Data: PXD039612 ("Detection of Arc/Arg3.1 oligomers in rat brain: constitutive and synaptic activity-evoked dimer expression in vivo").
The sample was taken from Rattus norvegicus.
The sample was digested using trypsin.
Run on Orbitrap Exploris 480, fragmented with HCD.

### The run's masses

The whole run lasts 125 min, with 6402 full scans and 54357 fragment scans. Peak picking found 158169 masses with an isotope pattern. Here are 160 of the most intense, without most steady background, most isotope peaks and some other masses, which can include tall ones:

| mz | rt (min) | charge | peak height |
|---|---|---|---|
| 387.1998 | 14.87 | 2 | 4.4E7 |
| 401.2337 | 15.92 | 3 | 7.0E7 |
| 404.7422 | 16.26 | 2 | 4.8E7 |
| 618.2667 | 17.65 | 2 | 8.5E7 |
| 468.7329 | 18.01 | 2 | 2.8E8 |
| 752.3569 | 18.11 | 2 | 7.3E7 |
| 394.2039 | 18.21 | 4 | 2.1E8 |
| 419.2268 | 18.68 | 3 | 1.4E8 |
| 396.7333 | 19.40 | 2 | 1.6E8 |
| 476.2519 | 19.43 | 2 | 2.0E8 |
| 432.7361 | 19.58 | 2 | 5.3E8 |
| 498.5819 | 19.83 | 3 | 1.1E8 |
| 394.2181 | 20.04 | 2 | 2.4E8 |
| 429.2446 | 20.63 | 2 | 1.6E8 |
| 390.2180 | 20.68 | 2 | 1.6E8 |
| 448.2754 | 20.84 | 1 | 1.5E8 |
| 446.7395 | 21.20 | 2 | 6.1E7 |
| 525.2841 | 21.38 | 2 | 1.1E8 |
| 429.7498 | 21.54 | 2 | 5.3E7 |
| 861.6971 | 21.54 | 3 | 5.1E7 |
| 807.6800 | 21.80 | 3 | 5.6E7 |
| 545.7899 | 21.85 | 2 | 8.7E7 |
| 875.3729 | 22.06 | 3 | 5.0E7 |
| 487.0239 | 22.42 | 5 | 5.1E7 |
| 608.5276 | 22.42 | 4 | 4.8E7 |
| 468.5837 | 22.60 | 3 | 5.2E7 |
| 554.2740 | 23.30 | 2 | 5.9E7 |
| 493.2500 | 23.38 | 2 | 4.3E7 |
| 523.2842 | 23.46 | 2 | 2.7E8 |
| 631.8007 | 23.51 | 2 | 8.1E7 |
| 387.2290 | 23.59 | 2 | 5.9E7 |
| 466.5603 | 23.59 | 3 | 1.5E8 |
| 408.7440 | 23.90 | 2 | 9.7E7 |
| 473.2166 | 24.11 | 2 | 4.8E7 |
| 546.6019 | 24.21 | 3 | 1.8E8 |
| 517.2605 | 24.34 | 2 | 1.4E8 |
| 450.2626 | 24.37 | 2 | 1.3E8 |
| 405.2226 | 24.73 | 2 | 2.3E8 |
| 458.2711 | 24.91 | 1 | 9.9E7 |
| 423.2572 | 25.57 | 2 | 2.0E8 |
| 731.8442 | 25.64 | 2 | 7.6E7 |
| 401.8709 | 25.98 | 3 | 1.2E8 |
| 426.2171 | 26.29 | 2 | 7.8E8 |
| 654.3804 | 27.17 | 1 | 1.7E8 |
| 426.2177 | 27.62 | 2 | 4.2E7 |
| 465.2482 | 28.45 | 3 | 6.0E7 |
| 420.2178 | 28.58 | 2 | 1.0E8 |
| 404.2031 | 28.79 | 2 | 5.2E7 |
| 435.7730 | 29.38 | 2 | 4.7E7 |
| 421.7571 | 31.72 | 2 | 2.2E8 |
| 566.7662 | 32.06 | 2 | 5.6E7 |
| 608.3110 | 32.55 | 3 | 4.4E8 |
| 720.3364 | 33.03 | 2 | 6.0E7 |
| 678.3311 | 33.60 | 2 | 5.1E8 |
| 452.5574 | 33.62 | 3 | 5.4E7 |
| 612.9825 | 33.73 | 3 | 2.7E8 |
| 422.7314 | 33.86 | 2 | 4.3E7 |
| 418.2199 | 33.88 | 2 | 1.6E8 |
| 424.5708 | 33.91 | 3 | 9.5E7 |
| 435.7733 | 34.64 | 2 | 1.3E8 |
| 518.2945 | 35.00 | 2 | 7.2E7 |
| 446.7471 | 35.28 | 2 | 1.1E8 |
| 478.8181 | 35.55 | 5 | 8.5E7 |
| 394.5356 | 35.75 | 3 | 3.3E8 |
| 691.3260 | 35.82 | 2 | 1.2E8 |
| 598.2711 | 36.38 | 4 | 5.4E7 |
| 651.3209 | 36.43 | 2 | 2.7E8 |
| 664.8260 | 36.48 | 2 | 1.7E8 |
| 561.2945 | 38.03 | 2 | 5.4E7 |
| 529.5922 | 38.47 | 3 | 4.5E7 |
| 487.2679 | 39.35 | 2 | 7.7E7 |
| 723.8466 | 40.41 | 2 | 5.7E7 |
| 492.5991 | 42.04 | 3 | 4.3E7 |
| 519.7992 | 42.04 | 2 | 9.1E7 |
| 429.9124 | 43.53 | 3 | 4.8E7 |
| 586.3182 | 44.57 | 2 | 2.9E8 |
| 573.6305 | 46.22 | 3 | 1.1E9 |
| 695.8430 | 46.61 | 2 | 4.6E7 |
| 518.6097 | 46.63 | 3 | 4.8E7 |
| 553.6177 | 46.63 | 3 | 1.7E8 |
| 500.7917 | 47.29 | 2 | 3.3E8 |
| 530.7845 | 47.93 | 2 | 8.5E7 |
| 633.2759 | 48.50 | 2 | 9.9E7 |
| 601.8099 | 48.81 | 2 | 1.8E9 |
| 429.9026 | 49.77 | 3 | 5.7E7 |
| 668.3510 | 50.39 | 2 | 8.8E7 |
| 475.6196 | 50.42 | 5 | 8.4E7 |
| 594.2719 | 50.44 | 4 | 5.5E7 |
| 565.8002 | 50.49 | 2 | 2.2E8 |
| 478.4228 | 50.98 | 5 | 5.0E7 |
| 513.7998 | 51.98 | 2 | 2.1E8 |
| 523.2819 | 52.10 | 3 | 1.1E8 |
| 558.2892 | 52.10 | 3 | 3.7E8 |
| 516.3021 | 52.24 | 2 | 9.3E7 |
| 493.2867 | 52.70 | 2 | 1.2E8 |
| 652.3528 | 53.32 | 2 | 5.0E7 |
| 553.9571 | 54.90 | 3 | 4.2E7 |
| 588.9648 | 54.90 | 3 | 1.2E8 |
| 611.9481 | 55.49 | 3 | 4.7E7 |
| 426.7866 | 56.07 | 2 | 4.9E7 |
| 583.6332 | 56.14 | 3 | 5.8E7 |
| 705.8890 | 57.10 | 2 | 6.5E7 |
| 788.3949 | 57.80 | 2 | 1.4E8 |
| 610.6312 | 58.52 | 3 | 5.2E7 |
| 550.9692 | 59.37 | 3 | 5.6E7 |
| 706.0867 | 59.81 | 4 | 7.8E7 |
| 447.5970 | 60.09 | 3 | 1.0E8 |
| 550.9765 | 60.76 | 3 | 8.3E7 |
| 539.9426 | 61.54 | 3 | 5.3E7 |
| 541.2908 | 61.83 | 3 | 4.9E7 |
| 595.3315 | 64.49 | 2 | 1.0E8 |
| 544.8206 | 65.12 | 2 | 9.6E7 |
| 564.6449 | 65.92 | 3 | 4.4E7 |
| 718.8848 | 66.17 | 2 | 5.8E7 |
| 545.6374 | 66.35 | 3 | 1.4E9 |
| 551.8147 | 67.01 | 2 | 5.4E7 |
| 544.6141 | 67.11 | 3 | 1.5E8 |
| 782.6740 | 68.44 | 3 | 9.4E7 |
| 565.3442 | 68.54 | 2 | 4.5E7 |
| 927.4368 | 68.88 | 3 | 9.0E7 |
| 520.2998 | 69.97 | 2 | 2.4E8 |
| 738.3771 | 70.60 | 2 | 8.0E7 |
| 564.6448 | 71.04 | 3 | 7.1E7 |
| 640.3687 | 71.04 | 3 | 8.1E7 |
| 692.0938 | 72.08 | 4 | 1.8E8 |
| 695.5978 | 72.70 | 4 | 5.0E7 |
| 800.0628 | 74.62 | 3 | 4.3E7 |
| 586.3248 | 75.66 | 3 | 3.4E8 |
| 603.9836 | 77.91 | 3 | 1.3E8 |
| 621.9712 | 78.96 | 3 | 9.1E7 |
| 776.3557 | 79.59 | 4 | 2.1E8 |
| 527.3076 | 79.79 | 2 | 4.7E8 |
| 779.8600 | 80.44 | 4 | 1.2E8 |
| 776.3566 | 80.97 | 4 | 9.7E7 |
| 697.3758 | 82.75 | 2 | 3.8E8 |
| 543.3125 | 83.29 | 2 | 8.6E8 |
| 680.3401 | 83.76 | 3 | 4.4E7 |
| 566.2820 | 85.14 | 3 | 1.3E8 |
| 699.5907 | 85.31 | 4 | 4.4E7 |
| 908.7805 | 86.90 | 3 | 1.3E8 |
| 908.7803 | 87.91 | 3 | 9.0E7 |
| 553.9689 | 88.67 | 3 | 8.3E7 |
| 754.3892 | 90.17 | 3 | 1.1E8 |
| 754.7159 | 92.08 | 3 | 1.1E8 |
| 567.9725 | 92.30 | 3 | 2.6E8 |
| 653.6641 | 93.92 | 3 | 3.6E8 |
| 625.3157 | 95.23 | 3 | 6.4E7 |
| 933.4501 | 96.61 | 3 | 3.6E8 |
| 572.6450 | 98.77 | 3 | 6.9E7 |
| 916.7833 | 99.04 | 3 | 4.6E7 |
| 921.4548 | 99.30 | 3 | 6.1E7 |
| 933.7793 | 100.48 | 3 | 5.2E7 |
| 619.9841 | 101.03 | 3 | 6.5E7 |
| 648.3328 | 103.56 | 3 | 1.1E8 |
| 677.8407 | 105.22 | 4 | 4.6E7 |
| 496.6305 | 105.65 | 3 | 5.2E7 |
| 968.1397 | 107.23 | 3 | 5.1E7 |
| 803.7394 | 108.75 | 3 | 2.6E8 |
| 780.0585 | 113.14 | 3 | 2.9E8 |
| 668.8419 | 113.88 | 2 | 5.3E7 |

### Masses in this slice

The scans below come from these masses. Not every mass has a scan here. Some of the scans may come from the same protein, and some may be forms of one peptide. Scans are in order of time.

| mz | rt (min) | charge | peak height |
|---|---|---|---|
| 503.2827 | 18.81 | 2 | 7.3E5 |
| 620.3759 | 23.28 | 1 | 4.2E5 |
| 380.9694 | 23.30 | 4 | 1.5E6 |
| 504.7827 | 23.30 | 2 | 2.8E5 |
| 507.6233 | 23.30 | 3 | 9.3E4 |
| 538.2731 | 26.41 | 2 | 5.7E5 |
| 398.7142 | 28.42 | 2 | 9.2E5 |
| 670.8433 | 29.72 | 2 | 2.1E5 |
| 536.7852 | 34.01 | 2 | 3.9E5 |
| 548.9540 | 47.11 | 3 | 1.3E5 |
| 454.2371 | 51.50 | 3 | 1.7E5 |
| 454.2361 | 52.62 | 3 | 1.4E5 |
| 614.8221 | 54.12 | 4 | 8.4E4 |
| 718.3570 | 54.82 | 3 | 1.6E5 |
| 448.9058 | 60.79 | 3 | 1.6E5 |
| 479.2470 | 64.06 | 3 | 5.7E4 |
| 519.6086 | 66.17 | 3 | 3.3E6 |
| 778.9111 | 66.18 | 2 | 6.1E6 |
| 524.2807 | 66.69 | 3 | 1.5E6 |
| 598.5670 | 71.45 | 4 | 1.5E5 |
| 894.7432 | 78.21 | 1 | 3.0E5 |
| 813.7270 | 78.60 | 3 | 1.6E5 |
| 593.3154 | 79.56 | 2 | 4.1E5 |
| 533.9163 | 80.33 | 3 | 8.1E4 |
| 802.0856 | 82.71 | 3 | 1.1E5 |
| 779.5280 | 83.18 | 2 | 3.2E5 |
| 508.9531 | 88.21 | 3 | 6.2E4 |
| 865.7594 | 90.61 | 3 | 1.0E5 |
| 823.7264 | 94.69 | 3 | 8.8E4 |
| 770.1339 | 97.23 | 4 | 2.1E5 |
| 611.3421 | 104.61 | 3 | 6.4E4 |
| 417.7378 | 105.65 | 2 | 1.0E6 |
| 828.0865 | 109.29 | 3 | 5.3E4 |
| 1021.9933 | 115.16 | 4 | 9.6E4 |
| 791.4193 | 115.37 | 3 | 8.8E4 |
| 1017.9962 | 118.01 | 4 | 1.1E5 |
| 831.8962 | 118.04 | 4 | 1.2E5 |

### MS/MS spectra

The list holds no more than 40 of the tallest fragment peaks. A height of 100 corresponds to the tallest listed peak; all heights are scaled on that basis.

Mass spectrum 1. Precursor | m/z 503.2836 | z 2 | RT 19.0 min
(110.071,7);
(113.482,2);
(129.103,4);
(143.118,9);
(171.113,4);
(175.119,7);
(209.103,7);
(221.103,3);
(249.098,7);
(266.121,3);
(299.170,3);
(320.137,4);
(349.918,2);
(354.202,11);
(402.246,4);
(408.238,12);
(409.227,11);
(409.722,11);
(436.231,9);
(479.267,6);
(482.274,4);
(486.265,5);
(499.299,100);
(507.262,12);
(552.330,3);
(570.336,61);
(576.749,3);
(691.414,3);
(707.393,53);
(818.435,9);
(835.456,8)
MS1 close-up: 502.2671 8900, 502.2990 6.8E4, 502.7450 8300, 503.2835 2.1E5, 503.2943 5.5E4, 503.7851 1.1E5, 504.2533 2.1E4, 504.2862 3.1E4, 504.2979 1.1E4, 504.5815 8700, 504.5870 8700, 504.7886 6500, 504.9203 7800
Match: GLQHAPGIGR - 0.99
Peak identities:
110.07 H immonium
143.12 a2
171.11 b2
175.12 y1
209.10 internal HA
299.17 b3
354.20 y7²⁺
402.25 y4
408.24 a4
409.72 y8-NH3²⁺
436.23 b4
482.27 y5-NH3
499.30 y5
507.26 b5
570.34 y6
707.39 y7
818.44 y8-NH3
835.46 y8

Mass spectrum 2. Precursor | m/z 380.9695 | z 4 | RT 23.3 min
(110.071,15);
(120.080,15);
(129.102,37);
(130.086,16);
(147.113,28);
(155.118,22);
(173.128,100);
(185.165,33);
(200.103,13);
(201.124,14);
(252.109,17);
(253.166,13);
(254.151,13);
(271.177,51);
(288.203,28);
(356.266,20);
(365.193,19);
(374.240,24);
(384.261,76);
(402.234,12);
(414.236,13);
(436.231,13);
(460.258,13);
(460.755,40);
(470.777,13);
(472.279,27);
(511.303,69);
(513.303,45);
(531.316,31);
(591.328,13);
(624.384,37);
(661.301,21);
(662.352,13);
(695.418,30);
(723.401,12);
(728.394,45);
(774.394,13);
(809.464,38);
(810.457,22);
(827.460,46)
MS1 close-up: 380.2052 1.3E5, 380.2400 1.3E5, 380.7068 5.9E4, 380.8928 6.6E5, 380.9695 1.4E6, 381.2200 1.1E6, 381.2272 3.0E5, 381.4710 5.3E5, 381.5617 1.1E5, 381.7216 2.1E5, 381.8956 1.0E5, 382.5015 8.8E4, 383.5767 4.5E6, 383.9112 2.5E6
Match: KAALEAQNALHNIK - 0.99
Peak identities:
110.07 H immonium
129.10 y1-H2O
130.09 y1-NH3
147.11 y1
200.10 internal AQ
252.11 internal HN
253.17 b3-H2O
254.15 b3-NH3
271.18 b3
356.27 a4
365.19 internal LHN
374.24 y3
384.26 b4
436.23 internal NALH
460.76 y8-NH3²⁺
511.30 y4
513.30 b5
624.38 y5
695.42 y6
809.46 y7

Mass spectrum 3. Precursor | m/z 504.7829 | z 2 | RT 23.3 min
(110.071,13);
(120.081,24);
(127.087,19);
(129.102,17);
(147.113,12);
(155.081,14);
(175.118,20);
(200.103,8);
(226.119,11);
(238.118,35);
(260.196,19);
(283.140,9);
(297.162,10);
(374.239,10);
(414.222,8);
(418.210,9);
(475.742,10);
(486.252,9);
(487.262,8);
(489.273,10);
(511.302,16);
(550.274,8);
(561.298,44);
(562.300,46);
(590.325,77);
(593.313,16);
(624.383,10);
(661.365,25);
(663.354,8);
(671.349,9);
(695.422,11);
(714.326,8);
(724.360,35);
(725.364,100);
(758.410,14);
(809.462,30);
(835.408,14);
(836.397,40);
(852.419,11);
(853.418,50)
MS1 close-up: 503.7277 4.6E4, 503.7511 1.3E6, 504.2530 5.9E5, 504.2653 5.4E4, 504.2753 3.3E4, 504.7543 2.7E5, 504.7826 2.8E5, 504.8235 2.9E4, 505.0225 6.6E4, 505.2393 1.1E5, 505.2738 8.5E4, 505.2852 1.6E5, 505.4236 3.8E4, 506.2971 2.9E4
Relative to scan 2, the neutral mass is about 512.30 Da lighter. The two peak together, so the shorter may have broken off the longer in the ion source. The peaks in common include that scan's y1, y3, y4, y5, y6 and y7.
Match: AQNALHNIK - 0.99
Peak identities:
110.07 H immonium
129.10 y1-H2O
147.11 y1
200.10 b2
260.20 y2
374.24 y3
511.30 y4
624.38 y5
695.42 y6
809.46 y7

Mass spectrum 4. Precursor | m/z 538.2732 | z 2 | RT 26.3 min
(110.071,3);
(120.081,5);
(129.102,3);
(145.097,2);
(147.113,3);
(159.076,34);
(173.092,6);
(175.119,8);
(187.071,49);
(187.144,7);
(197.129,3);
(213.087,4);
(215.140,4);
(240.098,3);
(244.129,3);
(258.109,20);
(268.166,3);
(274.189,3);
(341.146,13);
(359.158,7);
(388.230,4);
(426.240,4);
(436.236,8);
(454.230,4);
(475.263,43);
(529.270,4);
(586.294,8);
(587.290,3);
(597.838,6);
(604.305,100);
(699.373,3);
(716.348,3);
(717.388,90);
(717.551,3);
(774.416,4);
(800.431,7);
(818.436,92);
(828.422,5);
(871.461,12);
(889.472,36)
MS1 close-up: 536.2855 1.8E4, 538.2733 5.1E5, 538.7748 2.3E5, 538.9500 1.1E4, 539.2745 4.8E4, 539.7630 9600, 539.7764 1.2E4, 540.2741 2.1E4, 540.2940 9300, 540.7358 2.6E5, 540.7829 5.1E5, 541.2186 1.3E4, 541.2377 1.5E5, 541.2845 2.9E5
Match: DAATLESNVR - 0.99
Peak identities:
145.10 internal AT-CO
159.08 a2
173.09 internal AT
175.12 y1
187.07 b2
187.14 internal TL-CO
197.13 internal TL-H2O
215.14 internal TL
240.10 b3-H2O
244.13 internal AAT
258.11 b3
274.19 y2
341.15 b4-H2O
359.16 b4
388.23 y3
436.24 y8-H2O²⁺
454.23 b5-H2O
475.26 y4
529.27 parent-H2O²⁺
586.29 y5-H2O
604.31 y5
699.37 y6-H2O
717.39 y6
800.43 y7-H2O
818.44 y7
871.46 y8-H2O
889.47 y8

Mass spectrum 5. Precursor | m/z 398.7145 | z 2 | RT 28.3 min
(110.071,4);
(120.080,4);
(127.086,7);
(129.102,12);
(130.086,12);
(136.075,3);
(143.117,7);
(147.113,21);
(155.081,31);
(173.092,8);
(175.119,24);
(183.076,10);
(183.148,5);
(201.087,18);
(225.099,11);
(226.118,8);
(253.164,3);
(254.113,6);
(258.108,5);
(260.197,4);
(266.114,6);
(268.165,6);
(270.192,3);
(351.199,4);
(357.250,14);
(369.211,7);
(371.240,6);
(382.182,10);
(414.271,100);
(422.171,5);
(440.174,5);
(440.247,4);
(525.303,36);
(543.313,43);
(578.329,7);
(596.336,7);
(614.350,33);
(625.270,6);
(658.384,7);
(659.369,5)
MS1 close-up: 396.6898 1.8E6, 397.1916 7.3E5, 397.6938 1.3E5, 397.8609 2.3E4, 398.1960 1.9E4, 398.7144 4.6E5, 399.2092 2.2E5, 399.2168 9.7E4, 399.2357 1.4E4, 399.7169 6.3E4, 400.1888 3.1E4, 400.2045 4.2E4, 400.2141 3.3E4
Match: (pyro)-QAAEGPLK - 0.99
Peak identities:
129.10 y1-H2O
130.09 y1-NH3
147.11 y1
155.08 a2
173.09 internal AE-CO
183.08 b2
201.09 internal AE
226.12 a3
254.11 b3
258.11 internal AEG
260.20 y2
268.17 internal GPL
357.25 y3
414.27 y4
422.17 b5-H2O
440.17 b5
525.30 y5-H2O
543.31 y5
596.34 y6-H2O
614.35 y6

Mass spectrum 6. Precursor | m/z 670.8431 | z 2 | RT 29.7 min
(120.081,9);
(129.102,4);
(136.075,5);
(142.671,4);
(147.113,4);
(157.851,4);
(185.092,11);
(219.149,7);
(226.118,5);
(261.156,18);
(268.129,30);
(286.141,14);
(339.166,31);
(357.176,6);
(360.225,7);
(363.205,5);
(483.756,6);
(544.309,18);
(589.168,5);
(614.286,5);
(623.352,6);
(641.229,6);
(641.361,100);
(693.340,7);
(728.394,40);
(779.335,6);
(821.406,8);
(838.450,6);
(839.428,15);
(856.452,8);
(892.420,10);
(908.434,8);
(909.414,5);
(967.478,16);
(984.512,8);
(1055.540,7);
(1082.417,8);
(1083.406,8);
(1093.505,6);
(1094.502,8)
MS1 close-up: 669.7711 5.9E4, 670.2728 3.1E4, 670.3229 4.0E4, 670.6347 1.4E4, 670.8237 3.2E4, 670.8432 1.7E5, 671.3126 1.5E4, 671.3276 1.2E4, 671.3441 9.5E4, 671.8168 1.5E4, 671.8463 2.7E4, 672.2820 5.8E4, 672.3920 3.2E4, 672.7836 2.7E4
Match: (ac)-AATAQQSPPSVGGK - 0.99
Peak identities:
129.10 y1-H2O
147.11 y1
185.09 b2
261.16 y3
268.13 b3-H2O
286.14 b3
339.17 b4-H2O
357.18 b4
360.23 y4
483.76 y10-H2O²⁺
544.31 y6
623.35 y7-H2O
641.36 y7
728.39 y8
839.43 y9-NH3
856.45 y9
967.48 y10-NH3
984.51 y10
1055.54 y11

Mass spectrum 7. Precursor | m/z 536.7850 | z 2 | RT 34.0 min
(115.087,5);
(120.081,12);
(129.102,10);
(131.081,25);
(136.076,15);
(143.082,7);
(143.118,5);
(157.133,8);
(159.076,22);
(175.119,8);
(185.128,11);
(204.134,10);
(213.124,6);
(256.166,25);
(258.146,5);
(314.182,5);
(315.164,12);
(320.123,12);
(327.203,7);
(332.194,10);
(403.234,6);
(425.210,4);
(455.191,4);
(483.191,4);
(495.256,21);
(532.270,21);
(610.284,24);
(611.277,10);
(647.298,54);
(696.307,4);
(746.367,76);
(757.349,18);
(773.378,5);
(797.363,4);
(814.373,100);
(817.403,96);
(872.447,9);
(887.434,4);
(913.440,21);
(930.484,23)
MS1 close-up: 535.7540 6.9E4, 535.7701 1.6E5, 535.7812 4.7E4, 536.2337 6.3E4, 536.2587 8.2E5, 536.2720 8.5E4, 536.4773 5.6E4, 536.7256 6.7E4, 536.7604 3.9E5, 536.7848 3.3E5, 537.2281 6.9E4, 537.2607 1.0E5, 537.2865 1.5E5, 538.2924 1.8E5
Match: AALAVDEVER - 0.99
Peak identities:
115.09 a2
143.08 b2
157.13 internal AL-CO
175.12 y1
185.13 internal AL
256.17 b3
327.20 b4
403.23 y3
532.27 y4
647.30 y5
746.37 y6
817.40 y7
930.48 y8
Likely co-fragmented peptide: SAVGFDYQGK, 2+, precursor 536.26. Ions: b2 159.08, y2 204.13, b3 258.15, b4 315.16, y3 332.19, y4 495.26, y5 610.28, y6 757.35, y7 814.37, y8 913.44

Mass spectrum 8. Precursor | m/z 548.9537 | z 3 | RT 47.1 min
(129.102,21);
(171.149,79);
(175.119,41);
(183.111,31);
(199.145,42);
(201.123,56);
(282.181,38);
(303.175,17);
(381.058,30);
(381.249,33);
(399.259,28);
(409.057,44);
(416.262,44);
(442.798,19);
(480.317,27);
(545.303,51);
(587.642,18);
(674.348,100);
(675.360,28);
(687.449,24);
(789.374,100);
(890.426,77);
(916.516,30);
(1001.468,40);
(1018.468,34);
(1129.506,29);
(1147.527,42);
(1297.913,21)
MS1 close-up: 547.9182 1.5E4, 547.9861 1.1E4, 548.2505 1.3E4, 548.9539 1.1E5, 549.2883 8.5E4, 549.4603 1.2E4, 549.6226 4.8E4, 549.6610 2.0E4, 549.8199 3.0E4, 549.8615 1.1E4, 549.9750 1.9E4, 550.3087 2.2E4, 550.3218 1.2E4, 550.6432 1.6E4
Match: VVVTVEQTDEELQR - 0.99
Peak identities:
171.15 a2
175.12 y1
183.11 internal VT-H2O
199.15 b2
201.12 internal VT
303.18 y2
381.25 b4-H2O
399.26 b4
416.26 y3
480.32 b5-H2O
545.30 y4
674.35 y5
789.37 y6
890.43 y7
1001.47 y8-NH3
1018.47 y8
1129.51 y9-H2O
1147.53 y9

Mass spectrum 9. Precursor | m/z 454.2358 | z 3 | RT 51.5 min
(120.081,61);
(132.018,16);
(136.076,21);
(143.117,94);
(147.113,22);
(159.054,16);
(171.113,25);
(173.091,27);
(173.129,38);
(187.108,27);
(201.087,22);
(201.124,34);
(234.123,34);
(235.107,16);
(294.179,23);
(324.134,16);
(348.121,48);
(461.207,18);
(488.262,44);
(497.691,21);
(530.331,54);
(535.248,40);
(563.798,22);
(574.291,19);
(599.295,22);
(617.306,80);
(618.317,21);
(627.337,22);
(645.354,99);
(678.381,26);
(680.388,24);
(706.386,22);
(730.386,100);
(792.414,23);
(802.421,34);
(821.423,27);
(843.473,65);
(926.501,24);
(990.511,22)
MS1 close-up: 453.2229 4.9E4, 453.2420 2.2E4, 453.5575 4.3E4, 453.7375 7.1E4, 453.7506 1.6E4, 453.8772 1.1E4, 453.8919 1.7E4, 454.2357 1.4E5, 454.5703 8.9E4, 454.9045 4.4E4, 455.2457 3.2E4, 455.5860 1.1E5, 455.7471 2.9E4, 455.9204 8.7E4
Match: AVAEM(ox)ILEGHFK - 0.99
Peak identities:
120.08 F immonium
143.12 a2
147.11 y1
171.11 b2
173.09 internal AE-CO
201.09 internal AE
294.18 y2
348.12 internal AEM(ox)
461.21 internal AEM(ox)I
488.26 y4
599.30 y5-H2O
617.31 y5
730.39 y6
843.47 y7
990.51 y8

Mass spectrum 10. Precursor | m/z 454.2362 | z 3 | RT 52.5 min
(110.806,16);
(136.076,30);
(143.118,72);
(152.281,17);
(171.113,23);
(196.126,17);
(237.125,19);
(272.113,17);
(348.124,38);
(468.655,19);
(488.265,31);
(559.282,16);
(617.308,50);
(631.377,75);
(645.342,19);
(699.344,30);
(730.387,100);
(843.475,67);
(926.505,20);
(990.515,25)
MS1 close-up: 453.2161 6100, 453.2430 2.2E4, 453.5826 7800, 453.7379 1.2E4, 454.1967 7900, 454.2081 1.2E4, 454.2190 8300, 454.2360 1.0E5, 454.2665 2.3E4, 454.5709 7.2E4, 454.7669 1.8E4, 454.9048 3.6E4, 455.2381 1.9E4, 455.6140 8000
Same precursor as scan 9. Shared peaks include scan 9's b2, y4, y5, y6, y7 and y8.
Match: AVAEM(ox)ILEGHFK - 0.99
Peak identities:
143.12 a2
171.11 b2
348.12 internal AEM(ox)
488.27 y4
617.31 y5
645.34 y11²⁺
730.39 y6
843.48 y7
990.52 y8

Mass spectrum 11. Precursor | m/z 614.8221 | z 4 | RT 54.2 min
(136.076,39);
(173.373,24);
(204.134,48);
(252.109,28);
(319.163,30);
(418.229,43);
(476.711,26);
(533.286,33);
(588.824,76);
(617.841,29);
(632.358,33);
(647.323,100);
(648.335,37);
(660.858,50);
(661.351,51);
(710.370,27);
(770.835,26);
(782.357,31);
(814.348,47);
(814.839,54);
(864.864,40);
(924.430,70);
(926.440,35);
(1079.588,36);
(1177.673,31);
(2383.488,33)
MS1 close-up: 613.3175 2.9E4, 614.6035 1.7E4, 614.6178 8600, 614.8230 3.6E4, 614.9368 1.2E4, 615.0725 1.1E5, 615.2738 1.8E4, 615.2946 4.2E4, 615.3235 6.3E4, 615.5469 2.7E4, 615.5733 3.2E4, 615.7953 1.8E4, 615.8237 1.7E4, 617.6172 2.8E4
Match: NHPALNYNIVSGPPTHNIVVN(deam)GK - 0.99
Peak identities:
136.08 Y immonium
204.13 y2
252.11 b2
319.16 y3
418.23 y4
533.29 b5
588.82 y11²⁺
647.32 b6
660.86 y13²⁺
710.37 y14²⁺
924.43 b8
1079.59 y10

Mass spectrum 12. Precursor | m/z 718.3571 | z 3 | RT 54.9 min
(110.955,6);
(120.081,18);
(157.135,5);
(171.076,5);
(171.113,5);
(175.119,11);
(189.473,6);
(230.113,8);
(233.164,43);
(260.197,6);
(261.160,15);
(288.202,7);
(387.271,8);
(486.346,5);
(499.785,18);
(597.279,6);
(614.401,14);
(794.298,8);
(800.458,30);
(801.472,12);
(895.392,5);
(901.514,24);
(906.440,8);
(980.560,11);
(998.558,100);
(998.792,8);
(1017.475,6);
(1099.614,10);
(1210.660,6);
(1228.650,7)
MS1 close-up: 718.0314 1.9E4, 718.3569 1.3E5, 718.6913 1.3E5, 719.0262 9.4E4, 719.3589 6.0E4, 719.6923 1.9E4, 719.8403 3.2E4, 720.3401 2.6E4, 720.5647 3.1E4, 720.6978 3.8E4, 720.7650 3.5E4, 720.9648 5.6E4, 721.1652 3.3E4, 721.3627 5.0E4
Match: FITSSNQM(ox)ETPTGEQVVLR - 0.99
Peak identities:
120.08 F immonium
175.12 y1
233.16 a2
261.16 b2
288.20 y2
387.27 y3
486.35 y4
499.79 y9²⁺
614.40 y5
800.46 y7
901.51 y8
980.56 y9-H2O
998.56 y9
1099.61 y10
1210.66 y11-H2O
1228.65 y11

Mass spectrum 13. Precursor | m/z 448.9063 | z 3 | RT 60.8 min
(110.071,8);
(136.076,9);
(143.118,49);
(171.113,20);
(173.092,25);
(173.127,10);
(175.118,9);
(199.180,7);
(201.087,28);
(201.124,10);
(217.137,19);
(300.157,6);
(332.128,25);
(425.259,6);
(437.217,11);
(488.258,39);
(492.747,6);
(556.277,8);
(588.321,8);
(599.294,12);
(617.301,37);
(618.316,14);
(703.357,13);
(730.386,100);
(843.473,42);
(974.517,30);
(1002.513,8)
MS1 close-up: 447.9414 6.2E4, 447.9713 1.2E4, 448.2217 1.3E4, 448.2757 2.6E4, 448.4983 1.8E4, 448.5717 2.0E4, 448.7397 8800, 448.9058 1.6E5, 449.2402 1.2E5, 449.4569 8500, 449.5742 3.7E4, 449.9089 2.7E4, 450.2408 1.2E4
Against scan 9, this peptide measures about 15.99 Da lighter. The peaks in common include that scan's b2, y4, y5, y6 and y7. Moved by the same mass: scan 9's y8 to 974.52.
Match: AVAEMILEGHFK - 0.99
Peak identities:
110.07 H immonium
143.12 a2
171.11 b2
173.09 internal AE-CO
201.09 internal AE
300.16 internal VAE
332.13 internal AEM
437.22 internal LEGH
488.26 y4
599.29 y5-H2O
617.30 y5
730.39 y6
843.47 y7
974.52 y8

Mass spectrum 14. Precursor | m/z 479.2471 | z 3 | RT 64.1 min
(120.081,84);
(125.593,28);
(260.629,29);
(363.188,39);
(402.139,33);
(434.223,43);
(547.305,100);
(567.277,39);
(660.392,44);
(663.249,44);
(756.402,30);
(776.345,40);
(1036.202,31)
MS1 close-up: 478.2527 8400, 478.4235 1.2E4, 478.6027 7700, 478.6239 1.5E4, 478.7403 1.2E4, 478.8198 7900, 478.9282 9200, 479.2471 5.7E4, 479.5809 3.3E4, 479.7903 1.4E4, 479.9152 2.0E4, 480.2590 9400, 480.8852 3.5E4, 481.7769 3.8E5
Match: FNPSGC(cam)LLLASEK - 0.90
Peak identities:
120.08 F immonium
363.19 y3
434.22 y4
547.31 y5
660.39 y6
663.25 b6
776.35 b7

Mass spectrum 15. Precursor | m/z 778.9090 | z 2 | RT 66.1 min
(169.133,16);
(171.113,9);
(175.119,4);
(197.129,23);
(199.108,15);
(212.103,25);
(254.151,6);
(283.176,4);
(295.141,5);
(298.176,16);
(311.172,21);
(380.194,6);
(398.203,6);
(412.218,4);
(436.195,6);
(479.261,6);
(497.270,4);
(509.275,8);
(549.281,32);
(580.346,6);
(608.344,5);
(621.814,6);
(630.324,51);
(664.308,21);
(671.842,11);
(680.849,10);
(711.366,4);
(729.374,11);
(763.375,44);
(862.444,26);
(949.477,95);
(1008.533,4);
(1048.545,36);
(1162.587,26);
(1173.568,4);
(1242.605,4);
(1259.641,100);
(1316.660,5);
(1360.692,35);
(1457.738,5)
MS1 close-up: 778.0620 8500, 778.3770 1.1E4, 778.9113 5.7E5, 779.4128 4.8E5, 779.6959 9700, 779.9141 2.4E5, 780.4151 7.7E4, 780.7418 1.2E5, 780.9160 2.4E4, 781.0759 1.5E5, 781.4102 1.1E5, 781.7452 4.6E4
Match: VPTPNVSVVDLTC(cam)R - 0.99
Peak identities:
169.13 a2
171.11 internal PT-CO
175.12 y1
197.13 b2
199.11 internal PT
212.10 internal PN
298.18 b3
311.17 internal PNV
398.20 internal PNVS
412.22 internal TPNV
436.20 y3
497.27 internal PNVSV
509.28 b5
549.28 y4
580.35 a6
608.34 b6
621.81 y11-NH3²⁺
630.32 y11²⁺
664.31 y5
671.84 y12-H2O²⁺
680.85 y12²⁺
729.37 y13²⁺
763.38 y6
862.44 y7
949.48 y8
1008.53 b10
1048.55 y9
1162.59 y10
1242.61 y11-NH3
1259.64 y11
1360.69 y12
1457.74 y13

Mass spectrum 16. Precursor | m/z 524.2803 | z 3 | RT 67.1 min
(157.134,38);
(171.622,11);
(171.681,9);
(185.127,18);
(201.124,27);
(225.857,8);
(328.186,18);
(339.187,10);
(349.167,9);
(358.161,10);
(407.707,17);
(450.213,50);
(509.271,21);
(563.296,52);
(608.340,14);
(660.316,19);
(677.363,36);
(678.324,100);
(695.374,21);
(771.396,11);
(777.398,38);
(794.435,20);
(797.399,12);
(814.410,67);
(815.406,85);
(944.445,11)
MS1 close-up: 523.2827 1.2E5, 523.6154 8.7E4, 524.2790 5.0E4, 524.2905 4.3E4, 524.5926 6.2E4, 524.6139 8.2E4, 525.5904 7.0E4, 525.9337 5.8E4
Against scan 15, this peptide measures about 14.02 Da heavier. The peaks in common include that scan's b5 and b6. Moved by the same mass: scan 15's y3 to 450.21, y4 to 563.30, y5 to 678.32, y6 to 777.40.
Match: VPTPNVSVVDLTC(cam)R(me) - 0.90
Peak identities:
328.19 internal VDL
349.17 y2
450.21 y3
509.27 b5
563.30 y4
608.34 b6
660.32 y5-H2O
677.36 b7-H2O
678.32 y5
695.37 b7
777.40 y6
794.44 b8

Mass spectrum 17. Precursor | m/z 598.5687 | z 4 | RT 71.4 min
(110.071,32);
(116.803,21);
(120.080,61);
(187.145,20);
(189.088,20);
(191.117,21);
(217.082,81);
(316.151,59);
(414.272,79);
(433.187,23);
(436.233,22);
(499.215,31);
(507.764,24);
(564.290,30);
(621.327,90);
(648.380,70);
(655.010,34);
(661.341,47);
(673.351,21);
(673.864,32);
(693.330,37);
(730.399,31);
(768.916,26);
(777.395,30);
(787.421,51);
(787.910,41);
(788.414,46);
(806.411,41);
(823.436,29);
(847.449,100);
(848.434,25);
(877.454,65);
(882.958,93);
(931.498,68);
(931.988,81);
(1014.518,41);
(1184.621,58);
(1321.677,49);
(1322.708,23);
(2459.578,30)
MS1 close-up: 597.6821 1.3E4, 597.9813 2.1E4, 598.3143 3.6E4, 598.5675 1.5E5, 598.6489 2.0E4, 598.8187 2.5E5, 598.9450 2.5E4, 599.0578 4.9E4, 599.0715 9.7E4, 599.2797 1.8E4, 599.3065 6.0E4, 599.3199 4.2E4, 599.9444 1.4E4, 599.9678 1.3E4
Match: TDVLTPAGTTIHGLHALEQGGFR - 0.99
Peak identities:
110.07 H immonium
120.08 F immonium
189.09 a2
217.08 b2
316.15 b3
436.23 y4
507.76 y9²⁺
564.29 y5
621.33 y18³⁺
655.01 y19³⁺
661.34 y12²⁺
693.33 y6
788.41 y7-H2O
806.41 y7
847.45 y16²⁺
877.45 y8
882.96 y17²⁺
931.50 y18²⁺
1014.52 y9
1184.62 y11
1321.68 y12

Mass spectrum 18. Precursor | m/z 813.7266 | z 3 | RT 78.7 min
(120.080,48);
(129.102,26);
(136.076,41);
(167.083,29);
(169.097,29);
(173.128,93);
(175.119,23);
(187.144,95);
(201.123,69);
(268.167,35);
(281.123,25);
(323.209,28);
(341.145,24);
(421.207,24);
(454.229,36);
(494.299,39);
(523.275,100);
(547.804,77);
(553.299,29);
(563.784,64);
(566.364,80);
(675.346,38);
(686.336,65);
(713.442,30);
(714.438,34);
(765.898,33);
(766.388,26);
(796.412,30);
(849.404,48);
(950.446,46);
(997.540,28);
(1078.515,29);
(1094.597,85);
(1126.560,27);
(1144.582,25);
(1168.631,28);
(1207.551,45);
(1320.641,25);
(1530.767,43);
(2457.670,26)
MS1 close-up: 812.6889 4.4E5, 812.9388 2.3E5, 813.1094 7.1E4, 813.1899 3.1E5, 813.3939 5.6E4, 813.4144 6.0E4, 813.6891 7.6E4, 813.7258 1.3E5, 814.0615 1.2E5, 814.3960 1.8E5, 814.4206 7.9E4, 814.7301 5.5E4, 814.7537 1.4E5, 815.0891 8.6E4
Match: none found

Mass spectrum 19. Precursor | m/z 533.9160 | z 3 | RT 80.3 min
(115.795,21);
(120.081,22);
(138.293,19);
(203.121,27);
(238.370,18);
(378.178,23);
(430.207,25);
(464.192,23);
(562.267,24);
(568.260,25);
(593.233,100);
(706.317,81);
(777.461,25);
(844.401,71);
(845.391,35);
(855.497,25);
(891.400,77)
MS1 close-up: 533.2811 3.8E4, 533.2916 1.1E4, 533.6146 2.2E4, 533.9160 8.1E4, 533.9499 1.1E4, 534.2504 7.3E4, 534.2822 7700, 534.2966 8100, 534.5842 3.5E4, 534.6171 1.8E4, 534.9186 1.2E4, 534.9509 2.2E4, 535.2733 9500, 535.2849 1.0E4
Match: VMFSPFGQIEEC(cam)R - 0.99
Peak identities:
120.08 F immonium
203.12 a2
378.18 b3
430.21 internal PFGQ
464.19 y3
562.27 b5
568.26 y9²⁺
593.23 y4
706.32 y5
891.40 y7

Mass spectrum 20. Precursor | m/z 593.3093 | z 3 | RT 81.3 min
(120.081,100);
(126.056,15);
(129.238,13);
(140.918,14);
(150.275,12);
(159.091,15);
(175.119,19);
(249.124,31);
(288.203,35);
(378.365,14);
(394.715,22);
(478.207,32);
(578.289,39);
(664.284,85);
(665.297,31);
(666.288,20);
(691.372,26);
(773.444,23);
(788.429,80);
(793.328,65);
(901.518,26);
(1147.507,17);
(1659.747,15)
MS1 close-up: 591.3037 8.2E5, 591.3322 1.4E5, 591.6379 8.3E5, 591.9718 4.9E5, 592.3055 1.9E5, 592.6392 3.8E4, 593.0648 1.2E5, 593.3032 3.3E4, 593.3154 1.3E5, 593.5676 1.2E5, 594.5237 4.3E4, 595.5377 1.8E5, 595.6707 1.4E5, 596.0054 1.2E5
Match: no peptide assigned

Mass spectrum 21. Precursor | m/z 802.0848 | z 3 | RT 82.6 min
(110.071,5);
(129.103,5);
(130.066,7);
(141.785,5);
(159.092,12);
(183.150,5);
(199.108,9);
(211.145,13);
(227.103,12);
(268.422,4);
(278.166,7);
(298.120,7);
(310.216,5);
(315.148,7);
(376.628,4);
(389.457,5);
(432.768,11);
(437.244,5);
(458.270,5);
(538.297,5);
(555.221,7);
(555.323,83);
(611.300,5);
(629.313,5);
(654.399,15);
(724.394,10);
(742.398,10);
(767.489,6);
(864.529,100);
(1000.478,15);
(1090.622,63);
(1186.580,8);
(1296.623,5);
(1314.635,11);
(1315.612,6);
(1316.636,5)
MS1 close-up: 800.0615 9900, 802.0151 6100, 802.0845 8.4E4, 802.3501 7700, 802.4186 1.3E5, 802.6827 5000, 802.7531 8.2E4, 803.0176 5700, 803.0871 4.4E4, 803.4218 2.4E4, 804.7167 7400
Match: EKEELIEEWQPEPLVPPVSR - 0.99
Peak identities:
159.09 W immonium
183.15 internal PL-CO
199.11 internal PE-CO
211.15 internal PL
227.10 internal PE
278.17 y5²⁺
432.77 y8²⁺
458.27 y4
538.30 y5-NH3
555.32 y5
611.30 b5-H2O
629.31 b5
654.40 y6
724.39 b6-H2O
742.40 b6
767.49 y7
864.53 y8
1000.48 b8
1090.62 y10
1186.58 b9
1296.62 b10-H2O
1314.64 b10

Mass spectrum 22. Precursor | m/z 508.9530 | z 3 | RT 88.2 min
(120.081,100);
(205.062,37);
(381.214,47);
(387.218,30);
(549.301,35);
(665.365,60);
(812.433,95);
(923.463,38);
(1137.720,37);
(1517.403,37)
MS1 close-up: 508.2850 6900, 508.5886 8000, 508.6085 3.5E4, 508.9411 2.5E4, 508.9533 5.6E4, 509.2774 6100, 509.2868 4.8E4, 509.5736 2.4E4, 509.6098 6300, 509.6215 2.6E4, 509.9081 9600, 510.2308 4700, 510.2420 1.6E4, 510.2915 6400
Match: VVSSVLQFGNISFK - 0.60
Peak identities:
120.08 F immonium
381.21 y3
665.37 y6
812.43 y7
923.46 y8-NH3

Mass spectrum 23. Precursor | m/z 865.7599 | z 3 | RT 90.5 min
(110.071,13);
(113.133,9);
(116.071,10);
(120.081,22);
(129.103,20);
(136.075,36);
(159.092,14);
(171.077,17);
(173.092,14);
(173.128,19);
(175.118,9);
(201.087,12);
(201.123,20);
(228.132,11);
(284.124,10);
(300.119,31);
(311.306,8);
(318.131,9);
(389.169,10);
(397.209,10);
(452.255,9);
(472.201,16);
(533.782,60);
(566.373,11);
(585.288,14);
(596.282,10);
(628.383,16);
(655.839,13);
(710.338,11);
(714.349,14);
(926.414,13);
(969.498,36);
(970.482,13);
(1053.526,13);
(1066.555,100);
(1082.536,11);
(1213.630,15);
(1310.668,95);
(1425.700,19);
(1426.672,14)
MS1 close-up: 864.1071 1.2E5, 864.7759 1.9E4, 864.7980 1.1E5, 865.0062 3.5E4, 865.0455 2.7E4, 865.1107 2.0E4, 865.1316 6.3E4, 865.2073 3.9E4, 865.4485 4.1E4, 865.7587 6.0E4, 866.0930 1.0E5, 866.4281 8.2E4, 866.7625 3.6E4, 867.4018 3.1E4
Match: STEATLSFGYLDPFPPEDRPEVK - 0.90
Peak identities:
120.08 F immonium
129.10 y1-H2O
136.08 Y immonium
171.08 b2-H2O
173.09 internal AT
173.13 internal LS-CO
201.09 internal EA
201.12 internal LS
228.13 y4-NH3²⁺
300.12 b3-H2O
318.13 b3
389.17 b4
472.20 b5-H2O
533.78 y9²⁺
585.29 b6-H2O
628.38 y5
655.84 y11²⁺
969.50 y8
1053.53 y18²⁺
1066.56 y9
1213.63 y10
1310.67 y11
1425.70 y12

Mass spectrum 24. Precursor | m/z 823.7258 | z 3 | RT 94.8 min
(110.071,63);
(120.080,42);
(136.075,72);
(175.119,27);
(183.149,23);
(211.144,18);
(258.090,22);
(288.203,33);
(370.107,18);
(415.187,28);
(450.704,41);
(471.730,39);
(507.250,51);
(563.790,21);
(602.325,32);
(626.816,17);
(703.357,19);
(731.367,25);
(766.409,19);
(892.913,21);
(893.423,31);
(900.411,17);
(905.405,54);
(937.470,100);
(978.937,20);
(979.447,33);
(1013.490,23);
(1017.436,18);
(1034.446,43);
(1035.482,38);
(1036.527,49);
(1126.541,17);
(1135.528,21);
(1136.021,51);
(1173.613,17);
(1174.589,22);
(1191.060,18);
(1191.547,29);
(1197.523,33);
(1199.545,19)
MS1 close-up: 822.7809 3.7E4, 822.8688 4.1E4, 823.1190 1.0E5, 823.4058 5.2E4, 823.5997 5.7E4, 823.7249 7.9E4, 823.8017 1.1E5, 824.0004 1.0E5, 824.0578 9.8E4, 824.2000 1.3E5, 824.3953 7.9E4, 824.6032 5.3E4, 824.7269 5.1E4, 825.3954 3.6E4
Match: IFNIQLEDEGLYEC(pam)EAENIR - 0.40
Peak identities:
120.08 F immonium
136.08 Y immonium
175.12 y1
288.20 y2
602.33 y5
731.37 y6
1017.44 y8-NH3
1197.52 y9

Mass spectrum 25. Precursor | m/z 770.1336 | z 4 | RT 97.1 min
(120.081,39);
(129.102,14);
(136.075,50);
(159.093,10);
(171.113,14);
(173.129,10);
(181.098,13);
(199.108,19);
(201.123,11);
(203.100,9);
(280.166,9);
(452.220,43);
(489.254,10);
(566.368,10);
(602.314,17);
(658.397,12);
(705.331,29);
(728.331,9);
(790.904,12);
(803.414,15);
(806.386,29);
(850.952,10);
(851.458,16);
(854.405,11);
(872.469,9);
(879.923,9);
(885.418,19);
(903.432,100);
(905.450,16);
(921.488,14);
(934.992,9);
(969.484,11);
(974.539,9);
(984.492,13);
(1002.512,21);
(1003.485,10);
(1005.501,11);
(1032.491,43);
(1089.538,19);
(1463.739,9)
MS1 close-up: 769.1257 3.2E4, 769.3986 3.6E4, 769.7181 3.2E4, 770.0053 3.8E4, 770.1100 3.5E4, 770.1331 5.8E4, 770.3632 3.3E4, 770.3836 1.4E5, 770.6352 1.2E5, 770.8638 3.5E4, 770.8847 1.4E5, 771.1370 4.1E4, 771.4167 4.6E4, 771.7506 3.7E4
Match: TTPAVLDSDGSYFLYNKLSVPTSEWQR selected as M+3 - 0.50 or TTPAVLDSDGSYFLYN(deam)KLSVPTSEWQR selected as M+2 - 0.40
The 1 Da shift has two readings: isotope or deamidation.
Peak identities under the best match:
120.08 F immonium
136.08 Y immonium
159.09 W immonium
171.11 internal AV
173.13 internal LS-CO
181.10 internal TP-H2O
199.11 internal TP
201.12 internal LS
203.10 b2
452.22 y7²⁺
489.25 y3
705.33 y5
806.39 y6
885.42 y7-H2O
903.43 y7
984.49 y8-H2O
1002.51 y8
1089.54 y9

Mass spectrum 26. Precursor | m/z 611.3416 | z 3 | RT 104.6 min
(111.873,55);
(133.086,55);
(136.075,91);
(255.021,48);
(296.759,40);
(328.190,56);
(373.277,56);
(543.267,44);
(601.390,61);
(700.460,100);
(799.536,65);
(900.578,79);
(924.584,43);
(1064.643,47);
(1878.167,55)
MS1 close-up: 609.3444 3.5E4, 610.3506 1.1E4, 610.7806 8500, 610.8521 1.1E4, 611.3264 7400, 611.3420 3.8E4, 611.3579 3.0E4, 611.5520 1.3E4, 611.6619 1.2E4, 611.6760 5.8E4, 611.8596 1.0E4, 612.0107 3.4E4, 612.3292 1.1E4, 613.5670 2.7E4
Match: VDLTNPEYTVVVEIIK - 0.90
Peak identities:
136.08 Y immonium
328.19 b3
373.28 y3
543.27 b5
601.39 y5
700.46 y6
799.54 y7
900.58 y8

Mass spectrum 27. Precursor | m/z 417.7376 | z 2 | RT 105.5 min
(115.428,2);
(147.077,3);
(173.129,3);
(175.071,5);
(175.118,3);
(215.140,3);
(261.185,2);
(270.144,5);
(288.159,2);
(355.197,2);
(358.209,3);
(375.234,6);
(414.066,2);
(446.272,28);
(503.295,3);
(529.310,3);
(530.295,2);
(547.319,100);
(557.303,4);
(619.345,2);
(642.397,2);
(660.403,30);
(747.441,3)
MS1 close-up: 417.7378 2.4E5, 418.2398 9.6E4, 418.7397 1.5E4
Match: SSITGTLR - 0.75
Peak identities:
147.08 a2
175.07 b2
175.12 y1
215.14 internal IT
270.14 b3-H2O
288.16 b3
446.27 y4
529.31 y5-H2O
530.30 y5-NH3
547.32 y5
642.40 y6-H2O
660.40 y6
747.44 y7

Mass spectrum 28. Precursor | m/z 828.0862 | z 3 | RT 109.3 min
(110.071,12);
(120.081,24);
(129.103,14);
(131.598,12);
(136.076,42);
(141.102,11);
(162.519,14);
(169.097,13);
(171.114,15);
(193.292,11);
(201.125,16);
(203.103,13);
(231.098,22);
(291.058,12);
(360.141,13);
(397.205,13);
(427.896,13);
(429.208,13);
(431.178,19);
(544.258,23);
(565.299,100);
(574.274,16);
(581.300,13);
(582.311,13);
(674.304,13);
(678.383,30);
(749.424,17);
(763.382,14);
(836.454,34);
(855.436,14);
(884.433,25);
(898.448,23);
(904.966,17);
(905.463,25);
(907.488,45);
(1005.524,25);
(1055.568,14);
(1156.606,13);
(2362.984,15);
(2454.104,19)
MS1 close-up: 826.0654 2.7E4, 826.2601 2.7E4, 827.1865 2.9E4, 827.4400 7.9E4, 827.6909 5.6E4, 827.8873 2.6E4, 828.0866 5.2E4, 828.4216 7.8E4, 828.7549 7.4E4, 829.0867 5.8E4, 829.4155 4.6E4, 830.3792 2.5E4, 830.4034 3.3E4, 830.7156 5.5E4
Match: TEEAIIYSYGFSTIASAIPAYSK - 0.90
Peak identities:
120.08 F immonium
129.10 y1-H2O
136.08 Y immonium
141.10 internal PA-CO
169.10 internal PA
203.10 a2
231.10 b2
360.14 b3
397.21 y3
431.18 b4
544.26 b5
565.30 y5
678.38 y6
749.42 y7
836.45 y8
907.49 y9

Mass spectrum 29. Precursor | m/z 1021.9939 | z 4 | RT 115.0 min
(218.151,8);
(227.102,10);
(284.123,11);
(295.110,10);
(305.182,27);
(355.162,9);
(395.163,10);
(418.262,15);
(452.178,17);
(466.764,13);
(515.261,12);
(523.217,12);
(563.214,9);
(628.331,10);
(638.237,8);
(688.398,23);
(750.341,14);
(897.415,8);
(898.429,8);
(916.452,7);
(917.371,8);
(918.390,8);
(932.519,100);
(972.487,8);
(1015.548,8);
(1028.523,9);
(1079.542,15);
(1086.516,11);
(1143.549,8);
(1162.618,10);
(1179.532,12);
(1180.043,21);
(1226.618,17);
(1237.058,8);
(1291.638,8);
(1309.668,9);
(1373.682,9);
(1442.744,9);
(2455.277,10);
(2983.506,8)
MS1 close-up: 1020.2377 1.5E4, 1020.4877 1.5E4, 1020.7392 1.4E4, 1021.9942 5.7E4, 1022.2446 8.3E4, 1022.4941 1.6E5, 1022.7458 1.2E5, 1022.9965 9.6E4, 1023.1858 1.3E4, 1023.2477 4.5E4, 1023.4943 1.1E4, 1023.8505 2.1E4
Match: EGPEGANLFIYHLPQEFGDQDILQM(ox)FM(ox)PFGNVISAK - 0.90
Peak identities:
218.15 y2
227.10 internal PE
284.12 b3
295.11 internal M(ox)F
305.18 y3
355.16 internal PQE
418.26 y4
452.18 b5-H2O
466.76 y9²⁺
515.26 internal PFGNV
523.22 b6-H2O
638.24 b7-NH3
688.40 y7
750.34 b8-H2O
897.42 b9-H2O
898.43 b16²⁺
932.52 y9
1079.54 y10
1162.62 y11-CH4SO
1179.53 b21²⁺
1180.04 b21²⁺ iso1
1226.62 y11

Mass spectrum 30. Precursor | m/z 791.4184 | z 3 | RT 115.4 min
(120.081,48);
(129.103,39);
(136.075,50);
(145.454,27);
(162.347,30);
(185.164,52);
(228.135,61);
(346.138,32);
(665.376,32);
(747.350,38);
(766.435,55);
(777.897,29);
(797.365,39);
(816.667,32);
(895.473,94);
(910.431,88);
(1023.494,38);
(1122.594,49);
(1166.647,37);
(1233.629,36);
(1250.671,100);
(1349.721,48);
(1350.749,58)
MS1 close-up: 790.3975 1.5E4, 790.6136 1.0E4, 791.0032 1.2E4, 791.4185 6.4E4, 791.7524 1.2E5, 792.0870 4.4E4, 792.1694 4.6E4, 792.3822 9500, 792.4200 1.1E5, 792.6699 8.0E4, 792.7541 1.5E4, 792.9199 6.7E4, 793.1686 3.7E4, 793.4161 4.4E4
Match: INFDVTGYIVGANIETYLLEK - 0.90
Peak identities:
120.08 F immonium
129.10 y1-H2O
136.08 Y immonium
228.14 b2
665.38 y5
766.44 y6
895.47 y7
910.43 b8
1122.59 b10
1233.63 b12-NH3
1250.67 y11
1349.72 y12

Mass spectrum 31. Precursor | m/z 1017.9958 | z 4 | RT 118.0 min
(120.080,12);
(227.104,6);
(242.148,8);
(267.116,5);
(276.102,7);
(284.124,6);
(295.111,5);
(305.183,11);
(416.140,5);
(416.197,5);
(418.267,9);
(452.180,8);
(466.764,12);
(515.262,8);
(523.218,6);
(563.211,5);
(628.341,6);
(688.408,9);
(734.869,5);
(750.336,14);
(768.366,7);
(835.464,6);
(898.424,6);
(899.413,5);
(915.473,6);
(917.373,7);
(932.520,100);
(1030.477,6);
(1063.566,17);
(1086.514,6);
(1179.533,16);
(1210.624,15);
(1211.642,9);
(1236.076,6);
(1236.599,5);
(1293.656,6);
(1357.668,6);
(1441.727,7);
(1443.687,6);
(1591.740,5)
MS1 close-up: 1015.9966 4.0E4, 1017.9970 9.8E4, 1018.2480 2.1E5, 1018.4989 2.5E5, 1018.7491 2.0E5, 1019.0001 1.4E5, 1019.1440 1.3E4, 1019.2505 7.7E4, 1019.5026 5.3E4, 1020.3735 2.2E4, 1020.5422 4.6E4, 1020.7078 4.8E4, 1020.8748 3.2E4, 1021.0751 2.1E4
Compared with scan 29, this peptide measures about 15.99 Da lighter. Shared peaks include that scan's b3, b16²⁺, b21²⁺, y3, y4, y7, y9 and y9²⁺. Moved by the same mass: scan 29's y10 to 1063.57, y11 to 1210.62.
Match: EGPEGANLFIYHLPQEFGDQDILQM(ox)FMPFGNVISAK - 0.90
Peak identities:
120.08 F immonium
227.10 internal PE
242.15 internal LQ
267.12 internal M(ox)F-CO
276.10 internal QM(ox)
284.12 b3
295.11 internal M(ox)F
305.18 y3
416.14 internal GDQD
418.27 y4
452.18 b5-H2O
466.76 y9²⁺
515.26 internal PFGNV
523.22 b6-H2O
688.41 y7
750.34 b8-H2O
768.37 b8
835.46 y8
898.42 b16²⁺
932.52 y9
1063.57 y10
1179.53 b21²⁺
1210.62 y11
1236.08 b22²⁺
1357.67 y12
1441.73 b13

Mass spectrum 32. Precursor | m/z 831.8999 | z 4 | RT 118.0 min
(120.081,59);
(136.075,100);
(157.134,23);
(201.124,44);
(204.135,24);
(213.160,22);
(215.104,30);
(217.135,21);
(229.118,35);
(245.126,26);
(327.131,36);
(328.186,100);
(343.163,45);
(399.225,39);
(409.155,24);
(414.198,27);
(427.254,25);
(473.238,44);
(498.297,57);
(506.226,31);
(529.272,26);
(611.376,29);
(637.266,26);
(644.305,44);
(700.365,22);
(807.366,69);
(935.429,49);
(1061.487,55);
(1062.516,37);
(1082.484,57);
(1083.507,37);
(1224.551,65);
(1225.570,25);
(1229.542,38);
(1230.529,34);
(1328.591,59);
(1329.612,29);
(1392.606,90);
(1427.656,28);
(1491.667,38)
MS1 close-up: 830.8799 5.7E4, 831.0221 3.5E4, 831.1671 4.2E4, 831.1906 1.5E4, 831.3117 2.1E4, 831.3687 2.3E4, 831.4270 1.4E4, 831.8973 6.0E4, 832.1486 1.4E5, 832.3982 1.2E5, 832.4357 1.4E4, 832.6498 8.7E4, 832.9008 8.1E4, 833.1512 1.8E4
Match: VDIVAINDPFIDLNYMVYM(ox)FQYDSTHGK - 0.90
Peak identities:
120.08 F immonium
136.08 Y immonium
201.12 internal DI-CO
204.14 y2
213.16 internal IV
215.10 b2
229.12 internal DI
327.13 internal NDP
328.19 b3
343.16 internal IND
399.23 internal DIVA
409.16 internal NYM
414.20 internal AIND
427.25 b4
473.24 internal DPFI
498.30 b5
506.23 internal DLNY
529.27 y5
611.38 b6
644.31 y6
700.37 internal PFIDLN
807.37 y7
935.43 y8
1082.48 y9
1229.54 y10
1328.59 y11-CH4SO
1392.61 y11
1427.66 y12-CH4SO
1491.67 y12

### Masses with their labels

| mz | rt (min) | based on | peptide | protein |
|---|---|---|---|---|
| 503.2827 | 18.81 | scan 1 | GLQHAPGIGR | Foxred1 |
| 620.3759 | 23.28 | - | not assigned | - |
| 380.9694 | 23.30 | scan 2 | KAALEAQNALHNIK | Celf2 |
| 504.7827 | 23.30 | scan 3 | AQNALHNIK | Celf2 |
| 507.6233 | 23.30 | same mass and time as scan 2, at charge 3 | KAALEAQNALHNIK | Celf2 |
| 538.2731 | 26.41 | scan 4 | DAATLESNVR | Foxred1 |
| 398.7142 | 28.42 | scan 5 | (pyro)-QAAEGPLK | Gapdh |
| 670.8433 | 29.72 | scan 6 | (ac)-AATAQQSPPSVGGK | THUMP domain containing 1 (A0ABK0LET2) |
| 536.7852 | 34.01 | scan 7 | AALAVDEVER | Eif4g1 |
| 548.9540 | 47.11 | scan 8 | VVVTVEQTDEELQR | Sptlc1 |
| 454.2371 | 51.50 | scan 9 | AVAEM(ox)ILEGHFK | Foxred1 |
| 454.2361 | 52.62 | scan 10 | AVAEM(ox)ILEGHFK | Foxred1 |
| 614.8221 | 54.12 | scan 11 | NHPALNYNIVSGPPTHNIVVN(deam)GK | Sptlc1 |
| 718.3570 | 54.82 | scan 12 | FITSSNQM(ox)ETPTGEQVVLR | Foxred1 |
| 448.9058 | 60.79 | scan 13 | AVAEMILEGHFK | Foxred1 |
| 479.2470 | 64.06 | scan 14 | FNPSGC(cam)LLLASEK | Foxred1 |
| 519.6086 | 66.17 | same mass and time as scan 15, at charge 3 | VPTPNVSVVDLTC(cam)R | Gapdh (or a close relative) |
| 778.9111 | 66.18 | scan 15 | VPTPNVSVVDLTC(cam)R | Gapdh (or a close relative) |
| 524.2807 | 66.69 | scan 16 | VPTPNVSVVDLTC(cam)R(me) | Gapdh (or a close relative) |
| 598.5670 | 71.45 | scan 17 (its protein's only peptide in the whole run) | TDVLTPAGTTIHGLHALEQGGFR | Pycr3 (rests on one peptide) |
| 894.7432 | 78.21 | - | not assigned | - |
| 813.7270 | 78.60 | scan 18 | not assigned | - |
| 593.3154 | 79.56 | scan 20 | not assigned | - |
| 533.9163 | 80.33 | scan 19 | VMFSPFGQIEEC(cam)R | Celf2 |
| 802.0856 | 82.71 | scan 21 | EKEELIEEWQPEPLVPPVSR | Sptlc1 |
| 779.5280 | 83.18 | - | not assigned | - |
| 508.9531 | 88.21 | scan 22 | VVSSVLQFGNISFK (uncertain) | Myh10, if the peptide is right |
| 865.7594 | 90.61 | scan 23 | STEATLSFGYLDPFPPEDRPEVK | Cntn1 |
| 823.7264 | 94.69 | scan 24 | IFNIQLEDEGLYEC(pam)EAENIR (only a guess) | Cntn1, if the peptide is right |
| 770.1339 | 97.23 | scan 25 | TTPAVLDSDGSYFLYNKLSVPTSEWQR selected as M+3 (uncertain) | - |
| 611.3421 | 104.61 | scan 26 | VDLTNPEYTVVVEIIK | THUMP domain containing 1 (A0ABK0LET2) |
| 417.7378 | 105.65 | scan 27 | SSITGTLR (uncertain) | - |
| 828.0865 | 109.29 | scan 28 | TEEAIIYSYGFSTIASAIPAYSK | Sptlc1 |
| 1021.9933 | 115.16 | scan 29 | EGPEGANLFIYHLPQEFGDQDILQM(ox)FM(ox)PFGNVISAK | Celf2 |
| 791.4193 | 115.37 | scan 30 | INFDVTGYIVGANIETYLLEK | Myh10 (or a close relative) |
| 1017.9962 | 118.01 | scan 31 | EGPEGANLFIYHLPQEFGDQDILQM(ox)FMPFGNVISAK | Celf2 |
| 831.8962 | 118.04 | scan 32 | VDIVAINDPFIDLNYMVYM(ox)FQYDSTHGK | Gapdh |

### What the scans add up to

- Scans 1, 4, 9, 10, 12, 13 and 14: 5 peptides of FAD-dependent oxidoreductase domain-containing protein 1 (Foxred1, A6JYJ8). These scans cover residues 155-177, 247-265 and 442-463 of its 487 residues.
- Scans 2, 3, 19, 29 and 31: 4 peptides of CUGBP Elav-like family member 2 (Celf2, Q792H5). These scans cover residues 94-107, 150-162 and 418-453 of its 508 residues.
- Scans 5, 15, 16 and 32: 3 peptides of Glyceraldehyde-3-phosphate dehydrogenase (Gapdh, P04797). These scans cover residues 26-53, 233-246 and 262-269 of its 333 residues. 1 of the peptides could also come from a close relative.
- Scans 6 and 26: 2 peptides of THUMP domain containing 1 (AABR07005588.1, A0ABK0LET2). These scans cover residues 2-15 and 230-245 of its 354 residues.
- Scans 8, 11, 21 and 28: 4 peptides of Serine palmitoyltransferase 1 (Sptlc1, D4A2H2). These scans cover residues 56-98, 158-180 and 446-459 of its 473 residues.